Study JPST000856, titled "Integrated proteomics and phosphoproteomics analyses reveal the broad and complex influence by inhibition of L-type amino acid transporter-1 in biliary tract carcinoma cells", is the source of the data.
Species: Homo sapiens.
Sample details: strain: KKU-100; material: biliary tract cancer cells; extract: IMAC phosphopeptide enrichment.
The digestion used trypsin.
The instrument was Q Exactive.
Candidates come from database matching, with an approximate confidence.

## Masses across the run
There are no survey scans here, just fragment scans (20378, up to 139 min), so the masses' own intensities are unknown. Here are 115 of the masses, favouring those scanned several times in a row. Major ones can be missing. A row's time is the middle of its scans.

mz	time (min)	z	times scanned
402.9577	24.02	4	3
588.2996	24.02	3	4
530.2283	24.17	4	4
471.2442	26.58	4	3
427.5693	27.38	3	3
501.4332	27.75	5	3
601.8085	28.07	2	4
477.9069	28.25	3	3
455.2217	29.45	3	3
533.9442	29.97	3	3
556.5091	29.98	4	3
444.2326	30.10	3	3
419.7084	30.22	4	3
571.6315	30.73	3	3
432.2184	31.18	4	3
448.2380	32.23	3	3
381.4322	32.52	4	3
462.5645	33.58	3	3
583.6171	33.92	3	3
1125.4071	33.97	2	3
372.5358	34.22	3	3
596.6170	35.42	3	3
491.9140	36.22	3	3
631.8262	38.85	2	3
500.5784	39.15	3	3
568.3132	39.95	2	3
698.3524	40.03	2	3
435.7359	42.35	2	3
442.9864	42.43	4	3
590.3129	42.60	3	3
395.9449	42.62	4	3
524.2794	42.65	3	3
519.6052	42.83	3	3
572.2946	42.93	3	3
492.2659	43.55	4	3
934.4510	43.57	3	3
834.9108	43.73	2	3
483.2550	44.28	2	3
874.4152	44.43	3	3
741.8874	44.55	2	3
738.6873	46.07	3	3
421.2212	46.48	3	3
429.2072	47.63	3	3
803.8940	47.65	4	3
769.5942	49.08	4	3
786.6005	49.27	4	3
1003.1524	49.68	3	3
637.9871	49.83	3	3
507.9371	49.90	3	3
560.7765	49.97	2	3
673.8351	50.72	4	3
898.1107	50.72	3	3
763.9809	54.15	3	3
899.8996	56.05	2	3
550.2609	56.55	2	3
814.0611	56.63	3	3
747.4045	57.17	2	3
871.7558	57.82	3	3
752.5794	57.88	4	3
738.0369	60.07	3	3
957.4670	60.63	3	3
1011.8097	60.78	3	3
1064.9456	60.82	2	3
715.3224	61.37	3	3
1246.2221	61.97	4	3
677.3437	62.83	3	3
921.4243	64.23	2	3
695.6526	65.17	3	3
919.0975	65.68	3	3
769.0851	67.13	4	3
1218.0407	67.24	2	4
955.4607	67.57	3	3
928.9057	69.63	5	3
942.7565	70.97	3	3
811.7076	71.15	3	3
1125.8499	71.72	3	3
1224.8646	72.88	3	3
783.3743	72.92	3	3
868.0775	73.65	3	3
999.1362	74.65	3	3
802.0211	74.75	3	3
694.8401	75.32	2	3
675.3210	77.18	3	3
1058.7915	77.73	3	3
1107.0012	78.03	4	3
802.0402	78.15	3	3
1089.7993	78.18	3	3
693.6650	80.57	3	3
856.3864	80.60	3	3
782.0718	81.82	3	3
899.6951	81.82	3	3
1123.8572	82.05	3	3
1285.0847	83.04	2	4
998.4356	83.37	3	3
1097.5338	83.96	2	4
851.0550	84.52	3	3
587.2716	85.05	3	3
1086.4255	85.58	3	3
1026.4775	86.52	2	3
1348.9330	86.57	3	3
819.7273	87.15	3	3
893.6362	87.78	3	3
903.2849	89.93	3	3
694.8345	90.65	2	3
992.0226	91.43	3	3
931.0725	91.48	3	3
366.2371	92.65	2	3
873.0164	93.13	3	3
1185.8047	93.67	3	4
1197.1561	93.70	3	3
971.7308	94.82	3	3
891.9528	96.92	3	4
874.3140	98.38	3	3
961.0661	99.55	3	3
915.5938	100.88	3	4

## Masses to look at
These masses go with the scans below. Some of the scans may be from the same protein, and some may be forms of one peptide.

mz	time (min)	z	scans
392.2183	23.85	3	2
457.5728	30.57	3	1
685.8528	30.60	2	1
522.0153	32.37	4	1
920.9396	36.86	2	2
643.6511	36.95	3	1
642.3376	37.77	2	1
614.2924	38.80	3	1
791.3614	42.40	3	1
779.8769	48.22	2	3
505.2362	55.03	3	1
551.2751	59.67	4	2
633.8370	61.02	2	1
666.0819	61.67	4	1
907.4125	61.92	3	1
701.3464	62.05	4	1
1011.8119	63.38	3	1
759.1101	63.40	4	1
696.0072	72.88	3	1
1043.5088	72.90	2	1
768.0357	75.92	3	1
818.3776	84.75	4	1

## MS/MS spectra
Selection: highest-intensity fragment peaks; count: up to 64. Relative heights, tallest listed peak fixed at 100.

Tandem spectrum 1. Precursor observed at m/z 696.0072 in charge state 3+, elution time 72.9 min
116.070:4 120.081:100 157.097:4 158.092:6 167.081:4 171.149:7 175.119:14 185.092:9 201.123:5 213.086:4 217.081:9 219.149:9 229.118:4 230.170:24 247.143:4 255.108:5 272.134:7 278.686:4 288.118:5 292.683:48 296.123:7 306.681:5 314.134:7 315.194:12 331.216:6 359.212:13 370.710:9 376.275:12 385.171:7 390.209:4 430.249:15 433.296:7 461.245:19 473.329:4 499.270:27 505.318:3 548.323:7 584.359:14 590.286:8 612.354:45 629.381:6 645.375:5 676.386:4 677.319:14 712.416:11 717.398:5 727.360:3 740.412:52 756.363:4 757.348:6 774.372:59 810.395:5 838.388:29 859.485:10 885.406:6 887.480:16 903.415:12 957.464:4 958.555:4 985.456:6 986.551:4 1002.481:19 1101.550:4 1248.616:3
What each peak is: 175.119 = y1, 390.209 = y3, 461.245 = y4, 590.286 = y5, 677.319 = y6, 774.372 = y7, 903.415 = y8, 1002.481 = y9, 1101.550 = y10, 1248.616 = y11, 359.212 = b1, 430.249 = b2, 838.388 = b5, 985.456 = b6, 158.092 = y1-17, 272.134 = y2-17, 756.363 = y7-18, 757.348 = y7-17, 885.406 = y8-18, 499.270 = b3-98, 612.354 = b4-98, 740.412 = b5-98, 887.480 = b6-98, 986.551 = b7-98, 331.216 = a1, 810.395 = a5, 957.464 = a6, 157.097 = PS-28 internal, 167.081 = PS-18 internal, 185.092 = PS internal, 201.123 = VE-28 internal, 217.081 = SE internal, 219.149 = FV-28 internal, 229.118 = VE internal, 247.143 = FV internal, 288.118 = SEA internal, 296.123 = EPS-18 internal, 314.134 = EPS internal, 385.171 = PSEA internal, 120.081 = imm F, 230.170 = tag ion
Possible peptides: {"(tmt)-EAS(ph)LQFVVEPSEATNR": "99%"}
Protein: Centromere protein C (CENPC, Q03188)

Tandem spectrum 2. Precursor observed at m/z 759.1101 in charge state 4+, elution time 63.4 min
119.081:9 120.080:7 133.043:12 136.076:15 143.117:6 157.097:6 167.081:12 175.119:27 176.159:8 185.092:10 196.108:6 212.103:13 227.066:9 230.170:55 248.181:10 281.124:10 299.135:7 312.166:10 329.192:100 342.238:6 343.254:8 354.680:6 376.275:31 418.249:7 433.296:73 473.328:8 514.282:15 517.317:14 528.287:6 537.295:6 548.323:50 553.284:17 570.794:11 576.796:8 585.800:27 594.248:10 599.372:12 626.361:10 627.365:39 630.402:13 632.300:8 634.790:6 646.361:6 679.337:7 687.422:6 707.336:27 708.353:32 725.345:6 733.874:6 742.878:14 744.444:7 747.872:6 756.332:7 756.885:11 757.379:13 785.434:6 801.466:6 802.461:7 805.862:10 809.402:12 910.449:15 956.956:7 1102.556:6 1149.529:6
What each peak is: 376.275 = y1, 433.296 = y2, 548.323 = y3, 708.353 = y4, 354.680 = y4^2, 809.402 = y5, 910.449 = y6, 343.254 = b1, 517.317 = b3, 646.361 = b4, 802.461 = b5, 634.790 = b9^2, 756.332 = b12^2, 805.862 = b13^2, 785.434 = b5-17, 528.287 = b8-98^2, 585.800 = b9-98^2, 707.336 = b12-98^2, 133.043 = imm C(cam), 230.170 = tag ion
Possible peptides: {"(tmt)-LSSERPS(ph)SDGEGVVENGITTC(cam)N(deam)GK(tmt) with an M+1 precursor": "90%"}
Protein: Actin filament-associated protein 1 (AFAP1, Q8N556)

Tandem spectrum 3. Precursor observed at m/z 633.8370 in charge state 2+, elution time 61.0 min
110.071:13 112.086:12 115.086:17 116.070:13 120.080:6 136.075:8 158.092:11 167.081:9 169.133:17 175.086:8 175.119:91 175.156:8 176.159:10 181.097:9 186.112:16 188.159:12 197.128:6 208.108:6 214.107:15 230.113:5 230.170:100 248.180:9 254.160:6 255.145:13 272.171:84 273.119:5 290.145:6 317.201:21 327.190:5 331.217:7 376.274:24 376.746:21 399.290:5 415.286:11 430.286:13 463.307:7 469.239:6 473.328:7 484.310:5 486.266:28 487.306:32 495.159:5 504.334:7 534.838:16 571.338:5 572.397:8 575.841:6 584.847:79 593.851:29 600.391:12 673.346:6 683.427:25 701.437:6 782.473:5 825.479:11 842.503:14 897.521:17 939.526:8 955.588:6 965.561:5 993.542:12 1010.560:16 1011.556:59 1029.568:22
What each peak is: 175.119 = y1, 290.145 = y2, 486.266 = y4, 317.201 = b1, 430.286 = b2, 487.306 = b3, 600.391 = b4, 158.092 = y1-17, 273.119 = y2-17, 469.239 = y4-17, 683.427 = b5-98, 572.397 = a4, 584.847 = precursor-98^2, 112.086 = imm R-17, 230.170 = tag ion
Possible peptides: {"(tmt)-SLGLT(ph)PVDR": "99%"}
Protein: [F-actin]-monooxygenase MICAL3 (MICAL3, Q7RTP6)

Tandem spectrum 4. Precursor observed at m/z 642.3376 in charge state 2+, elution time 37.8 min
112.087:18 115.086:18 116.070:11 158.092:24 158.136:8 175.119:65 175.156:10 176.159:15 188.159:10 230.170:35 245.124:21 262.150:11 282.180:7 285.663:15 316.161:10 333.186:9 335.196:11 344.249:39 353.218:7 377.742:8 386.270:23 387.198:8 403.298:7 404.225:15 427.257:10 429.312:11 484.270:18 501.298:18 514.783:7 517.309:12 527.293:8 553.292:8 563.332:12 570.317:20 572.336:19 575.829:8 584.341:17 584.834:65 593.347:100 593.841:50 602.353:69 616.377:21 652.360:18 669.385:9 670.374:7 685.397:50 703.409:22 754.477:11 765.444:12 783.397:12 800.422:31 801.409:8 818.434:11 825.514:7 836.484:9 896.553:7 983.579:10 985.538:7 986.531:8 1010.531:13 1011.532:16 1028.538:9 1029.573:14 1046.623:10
What each peak is: 175.119 = y1, 262.150 = y2, 333.186 = y3, 404.225 = y4, 517.309 = y5, 616.377 = y6, 386.270 = b1, 501.298 = b2, 158.092 = y1-17, 245.124 = y2-17, 316.161 = y3-17, 387.198 = y4-17, 685.397 = y7-98, 800.422 = y8-98, 484.270 = b2-17, 570.317 = b3-98, 669.385 = b4-98, 335.196 = b4-98^2, 427.257 = b6-98^2, 593.347 = precursor-98^2, 112.087 = imm R-17, 230.170 = tag ion
Possible peptides: {"(tmt)-RDS(ph)VLAASR": "99%"}
Protein: Inositol 1,4,5-trisphosphate-gated calcium channel ITPR1 (ITPR1, Q14643)

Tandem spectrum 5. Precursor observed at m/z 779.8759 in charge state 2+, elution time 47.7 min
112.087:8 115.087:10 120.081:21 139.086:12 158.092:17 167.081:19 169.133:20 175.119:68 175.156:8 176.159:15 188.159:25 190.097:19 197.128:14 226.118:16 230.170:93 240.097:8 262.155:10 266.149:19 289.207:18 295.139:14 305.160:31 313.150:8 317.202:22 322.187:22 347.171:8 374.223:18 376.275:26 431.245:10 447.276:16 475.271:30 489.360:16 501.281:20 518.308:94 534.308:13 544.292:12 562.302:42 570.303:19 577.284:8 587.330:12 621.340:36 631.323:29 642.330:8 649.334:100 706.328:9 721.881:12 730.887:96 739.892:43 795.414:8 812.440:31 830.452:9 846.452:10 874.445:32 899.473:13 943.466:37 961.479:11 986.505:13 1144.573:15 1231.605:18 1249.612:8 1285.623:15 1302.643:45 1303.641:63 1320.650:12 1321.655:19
What each peak is: 175.119 = y1, 322.187 = y2, 518.308 = y4, 317.202 = b1, 374.223 = b2, 475.271 = b3, 562.302 = b4, 649.334 = b5, 874.445 = b7, 158.092 = y1-17, 305.160 = y2-17, 501.281 = y4-17, 587.330 = y5-98, 812.440 = y7-98, 899.473 = y8-98, 986.505 = y9-98, 1144.573 = y11-98, 544.292 = b4-18, 631.323 = b5-18, 943.466 = b8-98, 289.207 = a1, 447.276 = a3, 534.308 = a4, 621.340 = a5, 846.452 = a7, 730.887 = precursor-98^2, 169.133 = PV-28 internal, 197.128 = PV internal, 226.118 = PQ internal, 295.139 = SPQ-18 internal, 313.150 = SPQ internal, 112.087 = imm R-17, 120.081 = imm F, 230.170 = tag ion
Possible peptides: {"(tmt)-SGTSSPQS(ph)PVFR": "99%"}
Protein: Actin filament-associated protein 1 (AFAP1, Q8N556)

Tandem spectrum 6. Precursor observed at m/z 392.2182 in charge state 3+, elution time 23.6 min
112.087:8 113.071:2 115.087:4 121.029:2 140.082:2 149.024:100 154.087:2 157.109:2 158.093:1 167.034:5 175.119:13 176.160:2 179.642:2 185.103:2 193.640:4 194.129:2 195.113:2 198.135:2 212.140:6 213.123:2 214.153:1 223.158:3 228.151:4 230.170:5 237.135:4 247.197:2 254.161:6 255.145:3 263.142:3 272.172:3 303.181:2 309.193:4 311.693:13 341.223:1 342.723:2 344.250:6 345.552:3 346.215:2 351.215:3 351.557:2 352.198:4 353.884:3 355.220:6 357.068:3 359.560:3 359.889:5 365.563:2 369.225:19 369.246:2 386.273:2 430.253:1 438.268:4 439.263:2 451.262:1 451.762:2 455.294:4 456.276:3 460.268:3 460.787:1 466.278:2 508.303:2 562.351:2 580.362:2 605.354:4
What each peak is: 175.119 = y1, 272.172 = y2, 369.225 = y3, 311.693 = y5^2, 386.273 = b1, 193.640 = b1^2, 157.109 = y1-18, 158.093 = y1-17, 254.161 = y2-18, 255.145 = y2-17, 351.215 = y3-18, 352.198 = y3-17, 508.303 = y4-17, 605.354 = y5-17, 303.181 = y5-17^2, 455.294 = b2-98, 228.151 = b2-98^2, 359.560 = precursor-98^3, 112.087 = imm R-17, 230.170 = tag ion
Possible peptides: {"(tmt)-RS(ph)PRPPR": "99%"}
Protein: Golgi-specific brefeldin A-resistance guanine nucleotide exchange factor 1 (GBF1, Q92538)

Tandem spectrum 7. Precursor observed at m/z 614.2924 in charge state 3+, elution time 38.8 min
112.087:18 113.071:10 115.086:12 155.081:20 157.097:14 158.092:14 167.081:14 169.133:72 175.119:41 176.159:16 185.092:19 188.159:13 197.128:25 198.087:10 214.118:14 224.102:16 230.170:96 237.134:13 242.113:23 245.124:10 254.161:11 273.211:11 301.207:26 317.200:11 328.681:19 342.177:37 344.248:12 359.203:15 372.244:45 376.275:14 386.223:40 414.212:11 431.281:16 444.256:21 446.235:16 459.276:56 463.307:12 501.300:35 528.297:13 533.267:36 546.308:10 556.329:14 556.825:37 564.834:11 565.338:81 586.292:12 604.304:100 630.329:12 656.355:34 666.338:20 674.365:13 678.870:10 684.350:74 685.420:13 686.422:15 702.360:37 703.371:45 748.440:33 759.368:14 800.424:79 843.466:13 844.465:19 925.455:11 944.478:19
What each peak is: 175.119 = y1, 359.203 = y3, 446.235 = y4, 533.267 = y5, 604.304 = y6, 703.371 = y7, 800.424 = y8, 944.478 = y10, 301.207 = b1, 372.244 = b2, 459.276 = b3, 546.308 = b4, 158.092 = y1-17, 245.124 = y2-17, 342.177 = y3-17, 586.292 = y6-18, 528.297 = b4-18, 702.360 = b6-98, 273.211 = a1, 344.248 = a2, 431.281 = a3, 224.102 = PGS-18 internal, 242.113 = PGS internal, 112.087 = imm R-17, 230.170 = tag ion
Possible peptides: {"(tmt)-AASSSS(ph)PGSPVASSPSR": "55%", "(tmt)-AASSS(ph)SPGSPVASSPSR": "40%"}
Localization is not certain.
Protein: Golgi-specific brefeldin A-resistance guanine nucleotide exchange factor 1 (GBF1, Q92538)

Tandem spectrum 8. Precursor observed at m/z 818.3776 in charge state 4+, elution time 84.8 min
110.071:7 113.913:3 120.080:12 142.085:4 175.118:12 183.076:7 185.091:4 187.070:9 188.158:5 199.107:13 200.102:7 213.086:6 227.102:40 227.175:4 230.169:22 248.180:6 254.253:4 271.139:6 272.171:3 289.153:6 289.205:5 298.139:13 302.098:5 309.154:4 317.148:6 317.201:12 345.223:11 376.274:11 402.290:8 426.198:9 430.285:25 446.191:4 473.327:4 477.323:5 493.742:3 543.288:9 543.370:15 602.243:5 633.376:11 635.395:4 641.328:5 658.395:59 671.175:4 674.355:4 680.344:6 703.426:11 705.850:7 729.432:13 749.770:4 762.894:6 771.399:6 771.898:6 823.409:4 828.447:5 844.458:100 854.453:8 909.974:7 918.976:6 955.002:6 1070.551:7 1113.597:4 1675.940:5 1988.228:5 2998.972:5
What each peak is: 175.118 = y1, 345.223 = y3, 317.201 = b1, 430.285 = b2, 543.370 = b3, 658.395 = b4, 729.432 = b5, 844.458 = b6, 1070.551 = b8, 543.288 = y5-98, 680.344 = y6-98, 289.205 = a1, 402.290 = a2, 185.091 = DP-28 internal, 187.070 = DA internal, 199.107 = PE-28 internal, 200.102 = AQ internal, 213.086 = DP internal, 227.102 = PE internal, 227.175 = IL internal, 271.139 = AQA internal, 298.139 = PEA internal, 302.098 = DAD internal, 426.198 = PEAQ internal, 110.071 = imm H, 230.169 = tag ion
Possible peptides: {"(tmt)-SILDADPEAQALLEIS(ph)GHS(ph)RHS(ph)EGLR": "75%"}
Protein: MTOR-associated protein MEAK7 (MEAK7, Q6P9B6), if the peptide is right

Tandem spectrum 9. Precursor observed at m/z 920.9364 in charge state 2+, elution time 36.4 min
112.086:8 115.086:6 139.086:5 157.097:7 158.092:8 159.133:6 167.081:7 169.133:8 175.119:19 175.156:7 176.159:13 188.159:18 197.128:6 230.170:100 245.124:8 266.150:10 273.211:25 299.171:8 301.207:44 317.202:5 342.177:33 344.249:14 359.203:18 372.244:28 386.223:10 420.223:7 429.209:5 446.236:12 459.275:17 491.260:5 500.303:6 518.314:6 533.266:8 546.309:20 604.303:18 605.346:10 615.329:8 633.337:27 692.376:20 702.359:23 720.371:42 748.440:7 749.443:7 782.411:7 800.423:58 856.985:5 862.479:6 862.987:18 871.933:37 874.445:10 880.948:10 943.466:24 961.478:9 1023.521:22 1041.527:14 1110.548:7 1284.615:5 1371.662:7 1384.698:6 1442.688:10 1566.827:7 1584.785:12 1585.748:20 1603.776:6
What each peak is: 175.119 = y1, 359.203 = y3, 446.236 = y4, 533.266 = y5, 604.303 = y6, 800.423 = y8, 301.207 = b1, 372.244 = b2, 459.275 = b3, 546.309 = b4, 633.337 = b5, 720.371 = b6, 874.445 = b8, 158.092 = y1-17, 245.124 = y2-17, 342.177 = y3-17, 429.209 = y4-17, 782.411 = y8-18, 1023.521 = y11-98, 1110.548 = y12-98, 1284.615 = y14-98, 1442.688 = y16-98, 615.329 = b5-18, 702.359 = b6-18, 943.466 = b9-98, 1384.698 = b14-98, 273.211 = a1, 344.249 = a2, 518.314 = a4, 605.346 = a5, 692.376 = a6, 169.133 = PV-28 internal, 197.128 = PV internal, 112.086 = imm R-17, 230.170 = tag ion
Possible peptides: {"(tmt)-AASSSSPGS(ph)PVASSPSR": "99%"}
Protein: Golgi-specific brefeldin A-resistance guanine nucleotide exchange factor 1 (GBF1, Q92538)

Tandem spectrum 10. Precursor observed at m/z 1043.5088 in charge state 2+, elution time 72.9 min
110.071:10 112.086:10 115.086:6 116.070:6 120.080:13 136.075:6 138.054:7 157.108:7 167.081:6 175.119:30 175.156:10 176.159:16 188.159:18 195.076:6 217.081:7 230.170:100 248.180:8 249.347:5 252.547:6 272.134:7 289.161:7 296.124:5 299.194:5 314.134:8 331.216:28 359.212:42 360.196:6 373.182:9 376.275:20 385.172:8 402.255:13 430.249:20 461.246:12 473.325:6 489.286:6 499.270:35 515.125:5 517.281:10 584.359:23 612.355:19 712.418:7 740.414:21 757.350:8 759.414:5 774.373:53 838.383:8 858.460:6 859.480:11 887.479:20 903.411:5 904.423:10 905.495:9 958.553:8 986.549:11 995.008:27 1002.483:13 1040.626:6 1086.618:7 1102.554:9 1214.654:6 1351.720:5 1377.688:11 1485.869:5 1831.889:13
Same neutral mass as scan 1, in a different charge state and at about the same time. Shared peaks include scan 1's b1, b2, b5, y1, y4, y7, y8 and y9.
What each peak is: 175.119 = y1, 289.161 = y2, 461.246 = y4, 774.373 = y7, 903.411 = y8, 1002.483 = y9, 359.212 = b1, 430.249 = b2, 838.383 = b5, 157.108 = y1-18, 272.134 = y2-17, 373.182 = y3-17, 757.350 = y7-17, 499.270 = b3-98, 612.355 = b4-98, 740.414 = b5-98, 887.479 = b6-98, 986.549 = b7-98, 1214.654 = b9-98, 331.216 = a1, 402.255 = a2, 217.081 = SE internal, 296.124 = EPS-18 internal, 314.134 = EPS internal, 385.172 = PSEA internal, 112.086 = imm R-17, 120.080 = imm F, 230.170 = tag ion
Possible peptides: {"(tmt)-EAS(ph)LQFVVEPSEATNR": "99%"}
Protein: Centromere protein C (CENPC, Q03188)

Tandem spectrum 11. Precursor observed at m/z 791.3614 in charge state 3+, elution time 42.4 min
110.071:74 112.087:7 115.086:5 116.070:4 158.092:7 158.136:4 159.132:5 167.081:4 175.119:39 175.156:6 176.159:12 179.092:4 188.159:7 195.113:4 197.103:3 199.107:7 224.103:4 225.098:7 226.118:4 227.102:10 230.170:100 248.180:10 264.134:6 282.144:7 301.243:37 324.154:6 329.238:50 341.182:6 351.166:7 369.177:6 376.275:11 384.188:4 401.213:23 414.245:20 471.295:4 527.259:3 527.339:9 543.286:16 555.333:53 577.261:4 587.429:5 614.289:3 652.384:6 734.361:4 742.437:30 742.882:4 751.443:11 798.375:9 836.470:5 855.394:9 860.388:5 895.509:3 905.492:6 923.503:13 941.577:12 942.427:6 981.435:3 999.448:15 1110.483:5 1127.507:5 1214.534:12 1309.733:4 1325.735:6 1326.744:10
What each peak is: 175.119 = y1, 401.213 = y3, 329.238 = b1, 555.333 = b3, 652.384 = b4, 836.470 = b6, 923.503 = b7, 158.092 = y1-17, 384.188 = y3-17, 527.259 = y5-98, 264.134 = y5-98^2, 614.289 = y6-98, 351.166 = y7-98^2, 798.375 = y8-98, 855.394 = y9-98, 942.427 = y10-98, 999.448 = y11-98, 1127.507 = y12-98, 1214.534 = y13-98, 860.388 = y18-98^2, 905.492 = b7-18, 301.243 = a1, 527.339 = a3, 895.509 = a7, 195.113 = PP internal, 197.103 = SH-28 internal, 199.107 = PE-28 internal, 225.098 = SH internal, 227.102 = PE internal, 282.144 = PPS internal, 324.154 = PEP internal, 369.177 = PPSS internal, 110.071 = imm H, 112.087 = imm R-17, 230.170 = tag ion
Possible peptides: {"(tmt)-VPEPPSSHSQGSGPSSGS(ph)PER": "85%", "(tmt)-VPEPPSSHSQGSGPSS(ph)GSPER": "10%"}
Localization is not certain.
Protein: Centrobin (CNTROB, Q8N137)

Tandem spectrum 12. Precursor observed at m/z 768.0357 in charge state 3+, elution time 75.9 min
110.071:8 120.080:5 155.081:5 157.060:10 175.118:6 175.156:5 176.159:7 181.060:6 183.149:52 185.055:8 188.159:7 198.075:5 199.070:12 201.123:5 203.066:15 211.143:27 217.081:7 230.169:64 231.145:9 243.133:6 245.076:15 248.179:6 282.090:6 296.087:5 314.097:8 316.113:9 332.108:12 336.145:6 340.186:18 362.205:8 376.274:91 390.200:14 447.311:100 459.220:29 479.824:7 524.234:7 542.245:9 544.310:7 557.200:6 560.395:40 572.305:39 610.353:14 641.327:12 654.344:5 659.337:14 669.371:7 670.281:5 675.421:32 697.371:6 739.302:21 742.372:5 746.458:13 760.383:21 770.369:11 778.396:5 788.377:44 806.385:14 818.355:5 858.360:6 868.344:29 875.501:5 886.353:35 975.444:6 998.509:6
What each peak is: 376.274 = y1, 447.311 = y2, 560.395 = y3, 675.421 = y4, 746.458 = y5, 875.501 = y6, 390.200 = b1, 557.200 = b2, 670.281 = b3, 886.353 = b5, 459.220 = b2-98, 572.305 = b3-98, 659.337 = b4-98, 739.302 = b4-18, 788.377 = b5-98, 868.344 = b5-18, 998.509 = b7-98, 362.205 = a1, 858.360 = a5, 183.149 = PL-28 internal, 185.055 = SD-18 internal, 199.070 = SE-18 internal, 201.123 = LS internal, 203.066 = SD internal, 211.143 = PL internal, 217.081 = SE internal, 243.133 = LE internal, 245.076 = DE internal, 314.097 = ESD-18 internal, 316.113 = DEA internal, 332.108 = ESD internal, 340.186 = EPL internal, 542.245 = PLESD internal, 230.169 = tag ion
Possible peptides: {"(tmt)-C(cam)S(ph)LSEPLESDEADLAK(tmt)": "99%"}
Protein: Centromere protein C (CENPC, Q03188)

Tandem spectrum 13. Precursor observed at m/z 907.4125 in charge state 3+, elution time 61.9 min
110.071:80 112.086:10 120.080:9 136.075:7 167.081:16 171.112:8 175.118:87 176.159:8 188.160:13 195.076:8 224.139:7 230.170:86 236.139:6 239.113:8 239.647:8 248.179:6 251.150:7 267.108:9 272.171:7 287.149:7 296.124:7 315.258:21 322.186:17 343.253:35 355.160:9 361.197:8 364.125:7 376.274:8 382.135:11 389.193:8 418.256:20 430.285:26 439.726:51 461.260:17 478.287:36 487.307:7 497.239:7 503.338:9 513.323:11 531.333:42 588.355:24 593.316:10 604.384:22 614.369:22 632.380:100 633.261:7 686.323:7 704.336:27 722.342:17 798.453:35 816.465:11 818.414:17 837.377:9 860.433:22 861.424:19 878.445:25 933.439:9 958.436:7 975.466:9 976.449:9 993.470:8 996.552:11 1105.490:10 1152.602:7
What each peak is: 175.118 = y1, 478.287 = y3, 239.647 = y3^2, 593.316 = y4, 878.445 = y7, 439.726 = y7^2, 993.470 = y8, 497.239 = y8^2, 343.253 = b1, 430.285 = b2, 531.333 = b3, 632.380 = b4, 816.465 = b6, 461.260 = y3-17, 860.433 = y7-18, 861.424 = y7-17, 975.466 = y8-18, 976.449 = y8-17, 1105.490 = y9-17, 513.323 = b3-18, 614.369 = b4-18, 798.453 = b6-18, 996.552 = b8-98, 315.258 = a1, 503.338 = a3, 604.384 = a4, 239.113 = HE-28 internal, 251.150 = LH internal, 267.108 = HE internal, 364.125 = HED-18 internal, 382.135 = HED internal, 110.071 = imm H, 112.086 = imm R-17, 120.080 = imm F, 230.170 = tag ion
Possible peptides: {"(tmt)-LSTTPSPT(ph)SS(ph)LHEDGVEDFRR": "20%", "(tmt)-LSTTPSPTS(ph)S(ph)LHEDGVEDFRR": "20%", "(tmt)-LSTTPSPT(ph)S(ph)SLHEDGVEDFRR": "20%", "(tmt)-LSTTPS(ph)PTSS(ph)LHEDGVEDFRR": "15%"}
Localization is not certain.
Protein: TOX high mobility group box family member 4 (TOX4, O94842), if the peptide is right

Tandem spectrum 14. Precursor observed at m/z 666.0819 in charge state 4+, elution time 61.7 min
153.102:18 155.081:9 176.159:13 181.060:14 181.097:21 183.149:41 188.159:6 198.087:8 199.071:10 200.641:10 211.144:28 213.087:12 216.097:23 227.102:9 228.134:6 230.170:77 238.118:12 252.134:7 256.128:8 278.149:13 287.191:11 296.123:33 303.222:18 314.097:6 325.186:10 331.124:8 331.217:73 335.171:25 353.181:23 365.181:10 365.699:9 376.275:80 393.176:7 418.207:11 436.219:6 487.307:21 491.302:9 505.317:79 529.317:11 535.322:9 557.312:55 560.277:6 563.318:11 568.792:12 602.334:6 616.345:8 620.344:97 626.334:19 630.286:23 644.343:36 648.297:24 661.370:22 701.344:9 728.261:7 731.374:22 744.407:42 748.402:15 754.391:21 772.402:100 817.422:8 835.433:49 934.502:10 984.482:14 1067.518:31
What each peak is: 376.275 = y1, 505.317 = y2, 620.344 = y3, 748.402 = y4, 835.433 = y5, 934.502 = y6, 331.217 = b1, 557.312 = b3, 644.343 = b4, 772.402 = b5, 984.482 = b7, 487.307 = y2-18, 602.334 = y3-18, 731.374 = y4-17, 365.699 = y4-18^2, 817.422 = y5-18, 626.334 = b4-18, 754.391 = b5-18, 1067.518 = b8-98, 303.222 = a1, 529.317 = a3, 616.345 = a4, 744.407 = a5, 155.081 = PG internal, 183.149 = PL-28 internal, 198.087 = SQ-18 internal, 211.144 = PL internal, 213.087 = PD internal, 216.097 = SQ internal, 227.102 = PE internal, 238.118 = PGT-18 internal, 252.134 = PPG internal, 256.128 = PGT internal, 331.124 = SQD internal, 353.181 = PPGT internal, 563.318 = PPGTPL internal, 230.170 = tag ion
Possible peptides: {"(tmt)-TPESQPDT(ph)PPGTPLVSQDEK(tmt)": "75%", "(tmt)-TPESQPDTPPGT(ph)PLVSQDEK(tmt)": "20%"}
Localization is not certain.
Protein: Bifunctional polynucleotide phosphatase/kinase (PNKP, Q96T60)

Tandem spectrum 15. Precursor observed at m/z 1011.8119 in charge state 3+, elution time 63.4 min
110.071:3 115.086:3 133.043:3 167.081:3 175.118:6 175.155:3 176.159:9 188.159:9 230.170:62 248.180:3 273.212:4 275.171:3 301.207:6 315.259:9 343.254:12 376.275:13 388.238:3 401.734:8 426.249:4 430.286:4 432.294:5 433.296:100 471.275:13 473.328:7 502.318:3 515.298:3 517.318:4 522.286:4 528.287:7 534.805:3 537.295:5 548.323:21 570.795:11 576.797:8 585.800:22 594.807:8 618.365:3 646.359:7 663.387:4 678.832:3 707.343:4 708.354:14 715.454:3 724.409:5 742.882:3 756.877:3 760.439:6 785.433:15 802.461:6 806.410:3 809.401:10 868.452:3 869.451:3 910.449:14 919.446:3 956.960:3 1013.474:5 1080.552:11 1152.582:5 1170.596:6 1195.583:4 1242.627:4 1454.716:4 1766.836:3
What each peak is: 376.275 = y1, 433.296 = y2, 548.323 = y3, 708.354 = y4, 809.401 = y5, 343.254 = b1, 430.286 = b2, 517.318 = b3, 646.359 = b4, 802.461 = b5, 401.734 = b5^2, 537.295 = b8^2, 594.807 = b9^2, 785.433 = b5-17, 528.287 = b8-18^2, 1170.596 = b9-18, 585.800 = b9-18^2, 678.832 = b11-18^2, 707.343 = b12-18^2, 756.877 = b13-18^2, 806.410 = b14-18^2, 956.960 = b17-17^2, 315.259 = a1, 618.365 = a4, 133.043 = imm C(cam), 230.170 = tag ion
Possible peptides: {"(tmt)-LSSERPSSDGEGVVENGIT(ph)TC(cam)N(deam)GK(tmt) with an M+1 precursor": "90%"}
Protein: Actin filament-associated protein 1 (AFAP1, Q8N556)

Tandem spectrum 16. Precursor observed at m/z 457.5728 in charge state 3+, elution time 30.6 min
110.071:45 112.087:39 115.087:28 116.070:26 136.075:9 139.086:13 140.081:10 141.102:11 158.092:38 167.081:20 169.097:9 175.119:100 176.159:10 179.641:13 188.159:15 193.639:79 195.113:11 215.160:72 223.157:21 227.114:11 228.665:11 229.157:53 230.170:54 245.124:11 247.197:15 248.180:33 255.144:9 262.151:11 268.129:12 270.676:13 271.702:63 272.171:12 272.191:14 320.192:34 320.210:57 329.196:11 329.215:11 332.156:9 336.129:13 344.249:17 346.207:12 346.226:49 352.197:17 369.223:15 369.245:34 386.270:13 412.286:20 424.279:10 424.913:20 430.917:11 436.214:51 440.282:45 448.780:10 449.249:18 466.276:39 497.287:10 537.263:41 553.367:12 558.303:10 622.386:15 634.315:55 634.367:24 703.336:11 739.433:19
What each peak is: 175.119 = y1, 262.151 = y2, 436.214 = y4, 537.263 = y5, 634.315 = y6, 386.270 = b1, 193.639 = b1^2, 229.157 = b2^2, 158.092 = y1-17, 245.124 = y2-17, 332.156 = y3-17, 703.336 = y7-98, 440.282 = b2-17, 553.367 = b3-17, 320.210 = b4-98^2, 424.913 = precursor-98^3, 112.087 = imm R-17, 230.170 = tag ion
Possible peptides: {"(tmt)-RAIS(ph)PTSSSR": "99%"}
Protein: Protein unc-13 homolog B (UNC13B, O14795)

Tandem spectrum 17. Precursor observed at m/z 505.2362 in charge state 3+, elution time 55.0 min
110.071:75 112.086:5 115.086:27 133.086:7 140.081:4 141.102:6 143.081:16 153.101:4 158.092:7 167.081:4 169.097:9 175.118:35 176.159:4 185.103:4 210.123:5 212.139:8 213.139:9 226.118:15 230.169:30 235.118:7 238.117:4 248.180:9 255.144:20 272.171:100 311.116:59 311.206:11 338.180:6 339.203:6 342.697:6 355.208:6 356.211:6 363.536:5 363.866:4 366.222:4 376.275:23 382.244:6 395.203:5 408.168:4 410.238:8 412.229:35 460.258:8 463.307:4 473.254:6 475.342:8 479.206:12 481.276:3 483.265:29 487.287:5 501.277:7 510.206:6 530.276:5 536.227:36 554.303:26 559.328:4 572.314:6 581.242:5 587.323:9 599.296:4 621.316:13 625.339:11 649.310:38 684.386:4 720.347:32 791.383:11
What each peak is: 175.118 = y1, 272.171 = y2, 510.206 = y4, 581.242 = y5, 311.116 = b2, 408.168 = b3, 479.206 = b4, 536.227 = b5, 649.310 = b6, 720.347 = b7, 791.383 = b8, 158.092 = y1-17, 255.144 = y2-17, 355.208 = y3-98, 412.229 = y4-98, 483.265 = y5-98, 554.303 = y6-98, 625.339 = y7-98, 621.316 = a6, 115.086 = AA-28 internal, 141.102 = PA-28 internal, 143.081 = AA internal, 169.097 = PA internal, 226.118 = PAG internal, 235.118 = HP internal, 339.203 = PAGL internal, 410.238 = PAGLA internal, 481.276 = PAGLAA internal, 110.071 = imm H, 112.086 = imm R-17
Possible peptides: {"(ac)-MHPAGLAAAAAGT(ph)PR": "99%"}
Protein: Protein YIF1B (YIF1B, Q5BJH7)

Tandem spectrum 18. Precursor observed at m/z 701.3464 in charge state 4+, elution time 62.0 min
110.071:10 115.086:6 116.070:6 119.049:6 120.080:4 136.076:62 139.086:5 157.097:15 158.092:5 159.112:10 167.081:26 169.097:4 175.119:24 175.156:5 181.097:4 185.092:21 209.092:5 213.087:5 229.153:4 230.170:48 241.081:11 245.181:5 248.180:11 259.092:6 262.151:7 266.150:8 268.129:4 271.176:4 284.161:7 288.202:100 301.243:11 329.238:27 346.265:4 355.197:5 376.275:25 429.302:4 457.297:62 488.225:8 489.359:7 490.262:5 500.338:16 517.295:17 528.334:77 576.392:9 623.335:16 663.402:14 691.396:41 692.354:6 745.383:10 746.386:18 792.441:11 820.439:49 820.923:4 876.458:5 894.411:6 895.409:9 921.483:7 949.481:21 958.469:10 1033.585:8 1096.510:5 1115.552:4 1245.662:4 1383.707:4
What each peak is: 175.119 = y1, 288.202 = y2, 490.262 = y4, 1033.585 = y7, 517.295 = y7^2, 1245.662 = y9, 623.335 = y9^2, 329.238 = b1, 457.297 = b2, 528.334 = b3, 691.396 = b4, 820.439 = b5, 949.481 = b6, 158.092 = y1-17, 271.176 = y2-17, 1115.552 = b8-98, 301.243 = a1, 429.302 = a2, 500.338 = a3, 663.402 = a4, 792.441 = a5, 921.483 = a6, 157.097 = SP-28 internal, 167.081 = SP-18 internal, 185.092 = SP internal, 213.087 = PN(deam) internal, 241.081 = EE-18 internal, 259.092 = EE internal, 136.076 = imm Y, 230.170 = tag ion
Possible peptides: {"(tmt)-VQAYEEPS(ph)VASSPN(deam)GK(tmt)ESDLR": "90%"}
Protein: Ribonucleases P/MRP protein subunit POP1 (POP1, Q99575)

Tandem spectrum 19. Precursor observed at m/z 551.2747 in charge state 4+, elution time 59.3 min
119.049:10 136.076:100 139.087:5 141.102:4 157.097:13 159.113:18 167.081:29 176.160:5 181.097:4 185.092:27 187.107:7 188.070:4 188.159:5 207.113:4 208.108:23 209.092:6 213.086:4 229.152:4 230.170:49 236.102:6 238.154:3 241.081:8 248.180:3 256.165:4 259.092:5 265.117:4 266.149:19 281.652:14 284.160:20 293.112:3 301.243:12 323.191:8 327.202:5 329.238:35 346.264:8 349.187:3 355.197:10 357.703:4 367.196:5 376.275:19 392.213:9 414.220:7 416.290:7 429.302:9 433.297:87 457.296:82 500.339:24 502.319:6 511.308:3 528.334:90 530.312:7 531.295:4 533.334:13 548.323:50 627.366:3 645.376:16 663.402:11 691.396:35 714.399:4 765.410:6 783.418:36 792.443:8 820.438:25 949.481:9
Relative to scan 18, this peptide measures about 600.29 Da lighter. Recurring here: that scan's b1, b2, b3, b4, b5 and b6. Shifted by that mass, divided by the ion's charge: scan 18's y7 to 433.297 (y2 here), y9 to 645.376 (y4 here), y9^2 to 323.191 (y4^2 here).
What each peak is: 376.275 = y1, 433.297 = y2, 548.323 = y3, 645.376 = y4, 323.191 = y4^2, 329.238 = b1, 457.296 = b2, 528.334 = b3, 691.396 = b4, 820.438 = b5, 949.481 = b6, 530.312 = y3-18, 531.295 = y3-17, 266.149 = y3-17^2, 627.366 = y4-18, 714.399 = y5-18, 357.703 = y5-18^2, 511.308 = b3-17, 301.243 = a1, 429.302 = a2, 500.339 = a3, 663.402 = a4, 792.443 = a5, 157.097 = SP-28 internal, 167.081 = SP-18 internal, 185.092 = SP internal, 213.086 = PN(deam) internal, 241.081 = EE-18 internal, 259.092 = EE internal, 265.117 = YE-28 internal, 293.112 = YE internal, 136.076 = imm Y, 230.170 = tag ion
Possible peptides: {"(tmt)-VQAYEEPS(ph)VASSPN(deam)GK(tmt)": "90%"}
Protein: Ribonucleases P/MRP protein subunit POP1 (POP1, Q99575)

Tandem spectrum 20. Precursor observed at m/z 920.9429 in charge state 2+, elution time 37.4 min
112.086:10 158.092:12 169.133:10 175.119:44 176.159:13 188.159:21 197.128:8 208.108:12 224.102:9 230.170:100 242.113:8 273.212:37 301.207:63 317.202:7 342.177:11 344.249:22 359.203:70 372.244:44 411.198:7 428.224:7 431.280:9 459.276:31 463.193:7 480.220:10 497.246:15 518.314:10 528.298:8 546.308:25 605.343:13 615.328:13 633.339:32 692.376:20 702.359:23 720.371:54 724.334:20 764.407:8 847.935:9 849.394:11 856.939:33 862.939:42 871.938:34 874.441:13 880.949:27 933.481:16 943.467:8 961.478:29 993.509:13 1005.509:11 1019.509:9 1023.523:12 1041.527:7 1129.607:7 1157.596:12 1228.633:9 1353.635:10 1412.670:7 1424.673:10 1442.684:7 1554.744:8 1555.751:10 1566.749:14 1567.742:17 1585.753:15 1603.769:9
Same precursor as scan 9. A modification may sit on another residue here, which would move the fragments between the two sites. The peaks in common include scan 9's b2, b3, b4, b5, b6, b8, y1 and y3.
What each peak is: 175.119 = y1, 359.203 = y3, 301.207 = b1, 372.244 = b2, 459.276 = b3, 546.308 = b4, 633.339 = b5, 720.371 = b6, 874.441 = b8, 961.478 = b9, 1157.596 = b11, 1228.633 = b12, 158.092 = y1-17, 342.177 = y3-17, 428.224 = y4-98, 1023.523 = y11-98, 1442.684 = y16-98, 528.298 = b4-18, 615.328 = b5-18, 702.359 = b6-18, 943.467 = b9-18, 273.212 = a1, 344.249 = a2, 431.280 = a3, 518.314 = a4, 605.343 = a5, 692.376 = a6, 933.481 = a9, 1129.607 = a11, 871.938 = precursor-98^2, 169.133 = PV-28 internal, 197.128 = PV internal, 224.102 = SPG-18 internal, 242.113 = SPG internal, 112.086 = imm R-17, 230.170 = tag ion
Possible peptides: {"(tmt)-AASSSSPGSPVASS(ph)PSR": "90%"}
Protein: Golgi-specific brefeldin A-resistance guanine nucleotide exchange factor 1 (GBF1, Q92538)

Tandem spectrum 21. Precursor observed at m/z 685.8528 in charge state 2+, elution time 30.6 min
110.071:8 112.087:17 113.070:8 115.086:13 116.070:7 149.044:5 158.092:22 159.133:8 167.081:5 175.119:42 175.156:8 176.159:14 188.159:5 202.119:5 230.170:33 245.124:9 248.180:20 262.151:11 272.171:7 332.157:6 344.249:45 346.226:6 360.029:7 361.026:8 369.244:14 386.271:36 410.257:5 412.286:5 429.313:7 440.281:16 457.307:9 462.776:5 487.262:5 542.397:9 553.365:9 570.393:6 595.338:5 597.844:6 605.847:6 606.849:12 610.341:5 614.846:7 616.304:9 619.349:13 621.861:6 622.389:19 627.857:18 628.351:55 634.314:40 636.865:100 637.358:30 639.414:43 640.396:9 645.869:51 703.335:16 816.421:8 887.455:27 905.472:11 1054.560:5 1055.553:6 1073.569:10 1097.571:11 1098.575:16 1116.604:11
The same neutral mass as scan 16, in a different charge state and at about the same time. The peaks in common include that scan's b1, y1, y2 and y6.
What each peak is: 175.119 = y1, 262.151 = y2, 634.314 = y6, 386.271 = b1, 457.307 = b2, 570.393 = b3, 158.092 = y1-17, 245.124 = y2-17, 332.157 = y3-17, 616.304 = y6-18, 703.335 = y7-98, 887.455 = y9-98, 440.281 = b2-17, 553.365 = b3-17, 639.414 = b4-98, 462.776 = b7-98^2, 429.313 = a2, 542.397 = a3, 636.865 = precursor-98^2, 112.087 = imm R-17, 230.170 = tag ion
Possible peptides: {"(tmt)-RAIS(ph)PTSSSR": "98%"}
Protein: Protein unc-13 homolog B (UNC13B, O14795)

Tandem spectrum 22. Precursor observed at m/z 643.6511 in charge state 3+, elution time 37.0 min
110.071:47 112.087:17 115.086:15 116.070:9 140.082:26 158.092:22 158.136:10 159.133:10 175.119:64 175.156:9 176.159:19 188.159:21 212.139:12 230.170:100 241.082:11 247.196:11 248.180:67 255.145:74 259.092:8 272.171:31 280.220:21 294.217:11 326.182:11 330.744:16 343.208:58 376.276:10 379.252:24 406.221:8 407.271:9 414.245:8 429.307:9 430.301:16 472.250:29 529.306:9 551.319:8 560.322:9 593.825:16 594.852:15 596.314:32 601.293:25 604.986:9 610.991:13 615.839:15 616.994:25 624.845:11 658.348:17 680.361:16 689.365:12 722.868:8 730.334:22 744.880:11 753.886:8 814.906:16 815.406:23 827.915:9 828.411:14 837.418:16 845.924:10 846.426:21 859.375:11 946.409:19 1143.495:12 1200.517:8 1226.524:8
What each peak is: 175.119 = y1, 272.171 = y2, 343.208 = y3, 472.250 = y4, 601.293 = y5, 730.334 = y6, 859.375 = y7, 946.409 = y8, 294.217 = b1^2, 158.092 = y1-17, 255.145 = y2-17, 326.182 = y3-17, 1143.495 = y10-98, 379.252 = b3-98^2, 551.319 = b6-98^2, 615.839 = b7-98^2, 680.361 = b8-98^2, 744.880 = b9-98^2, 610.991 = precursor-98^3, 112.087 = imm R-17, 230.170 = tag ion
Possible peptides: {"(tmt)-K(tmt)TS(ph)QSEEEEAPR": "90%", "(tmt)-K(tmt)T(ph)SQSEEEEAPR": "10%"}
Localization is not certain.
Protein: [F-actin]-monooxygenase MICAL3 (MICAL3, Q7RTP6)

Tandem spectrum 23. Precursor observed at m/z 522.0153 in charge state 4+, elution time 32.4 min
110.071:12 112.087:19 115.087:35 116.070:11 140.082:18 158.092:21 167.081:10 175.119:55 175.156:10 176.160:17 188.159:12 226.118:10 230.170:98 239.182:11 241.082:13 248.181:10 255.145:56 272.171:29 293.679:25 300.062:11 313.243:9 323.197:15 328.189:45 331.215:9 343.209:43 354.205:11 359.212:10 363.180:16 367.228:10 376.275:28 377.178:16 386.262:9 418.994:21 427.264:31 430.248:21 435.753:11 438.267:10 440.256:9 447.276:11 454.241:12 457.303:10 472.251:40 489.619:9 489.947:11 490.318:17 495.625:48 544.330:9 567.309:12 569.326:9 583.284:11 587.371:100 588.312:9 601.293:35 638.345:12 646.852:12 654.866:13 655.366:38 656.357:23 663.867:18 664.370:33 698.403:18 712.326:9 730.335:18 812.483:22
Relative to scan 22, the neutral mass is about 156.10 Da heavier. The peaks in common include scan 22's y1, y2, y3, y4, y5 and y6.
What each peak is: 175.119 = y1, 272.171 = y2, 343.209 = y3, 472.251 = y4, 601.293 = y5, 730.335 = y6, 158.092 = y1-17, 255.145 = y2-17, 454.241 = y4-18, 583.284 = y5-18, 712.326 = y6-18, 457.303 = b4-98^2, 112.087 = imm R-17, 230.170 = tag ion
Possible peptides: {"(tmt)-RK(tmt)TS(ph)QSEEEEAPR": "65%", "(tmt)-RK(tmt)T(ph)SQSEEEEAPR": "30%", "(tmt)-RK(tmt)TSQS(ph)EEEEAPR": "5%"}
Localization is not certain.
Protein: [F-actin]-monooxygenase MICAL3 (MICAL3, Q7RTP6)

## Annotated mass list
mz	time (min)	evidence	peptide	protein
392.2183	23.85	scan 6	(tmt)-RS(ph)PRPPR	GBF1
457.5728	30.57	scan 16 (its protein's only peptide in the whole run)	(tmt)-RAIS(ph)PTSSSR	UNC13B (rests on one peptide)
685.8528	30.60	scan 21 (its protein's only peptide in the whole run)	(tmt)-RAIS(ph)PTSSSR	UNC13B (rests on one peptide)
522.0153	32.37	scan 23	(tmt)-RK(tmt)TS(ph)QSEEEEAPR (site uncertain)	MICAL3
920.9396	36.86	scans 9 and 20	(tmt)-AASSSSPGS(ph)PVASSPSR	GBF1
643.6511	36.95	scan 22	(tmt)-K(tmt)TS(ph)QSEEEEAPR (site uncertain)	MICAL3
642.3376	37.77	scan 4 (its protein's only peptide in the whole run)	(tmt)-RDS(ph)VLAASR	ITPR1 (rests on one peptide)
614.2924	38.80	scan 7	(tmt)-AASSSS(ph)PGSPVASSPSR (site uncertain)	GBF1
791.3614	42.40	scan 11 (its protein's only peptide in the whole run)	(tmt)-VPEPPSSHSQGSGPSSGS(ph)PER (site uncertain)	CNTROB (rests on one peptide)
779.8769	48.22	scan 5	(tmt)-SGTSSPQS(ph)PVFR	AFAP1
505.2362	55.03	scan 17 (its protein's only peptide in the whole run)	(ac)-MHPAGLAAAAAGT(ph)PR	YIF1B (rests on one peptide)
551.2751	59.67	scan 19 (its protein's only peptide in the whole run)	(tmt)-VQAYEEPS(ph)VASSPN(deam)GK(tmt)	POP1 (rests on one peptide)
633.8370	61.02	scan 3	(tmt)-SLGLT(ph)PVDR	MICAL3
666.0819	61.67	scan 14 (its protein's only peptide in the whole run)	(tmt)-TPESQPDT(ph)PPGTPLVSQDEK(tmt) (site uncertain)	PNKP (rests on one peptide)
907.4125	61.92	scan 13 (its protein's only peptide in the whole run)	(tmt)-LSTTPSPT(ph)SS(ph)LHEDGVEDFRR (only a guess)	TOX4, if the peptide is right (rests on one peptide)
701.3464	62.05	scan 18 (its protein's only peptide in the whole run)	(tmt)-VQAYEEPS(ph)VASSPN(deam)GK(tmt)ESDLR	POP1 (rests on one peptide)
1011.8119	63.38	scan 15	(tmt)-LSSERPSSDGEGVVENGIT(ph)TC(cam)N(deam)GK(tmt) with an M+1 precursor	AFAP1
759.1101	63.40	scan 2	(tmt)-LSSERPS(ph)SDGEGVVENGITTC(cam)N(deam)GK(tmt) with an M+1 precursor	AFAP1
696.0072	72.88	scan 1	(tmt)-EAS(ph)LQFVVEPSEATNR	CENPC
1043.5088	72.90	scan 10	(tmt)-EAS(ph)LQFVVEPSEATNR	CENPC
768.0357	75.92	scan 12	(tmt)-C(cam)S(ph)LSEPLESDEADLAK(tmt)	CENPC
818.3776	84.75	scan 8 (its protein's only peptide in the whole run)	(tmt)-SILDADPEAQALLEIS(ph)GHS(ph)RHS(ph)EGLR (uncertain)	MEAK7, if the peptide is right (rests on one peptide)

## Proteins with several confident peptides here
- Scans 1, 10 and 12: 2 peptides of Centromere protein C (CENPC, Q03188). These scans cover residues 94-109 and 612-627 of its 943 residues.
- Scans 2, 5 and 15: 2 peptides of Actin filament-associated protein 1 (AFAP1, Q8N556). These scans cover residues 276-299 and 661-672 of its 730 residues.
- Scans 3, 22 and 23: 3 peptides of [F-actin]-monooxygenase MICAL3 (MICAL3, Q7RTP6). These scans cover residues 682-694 and 1337-1345 of its 2002 residues.
- Scans 6, 7, 9 and 20: 2 peptides of Golgi-specific brefeldin A-resistance guanine nucleotide exchange factor 1 (GBF1, Q92538). These scans cover residues 232-238 and 1777-1793 of its 1860 residues.
- Scans 18 and 19: 2 peptides of Ribonucleases P/MRP protein subunit POP1 (POP1, Q99575). These scans cover residues 719-739 of its 1024 residues.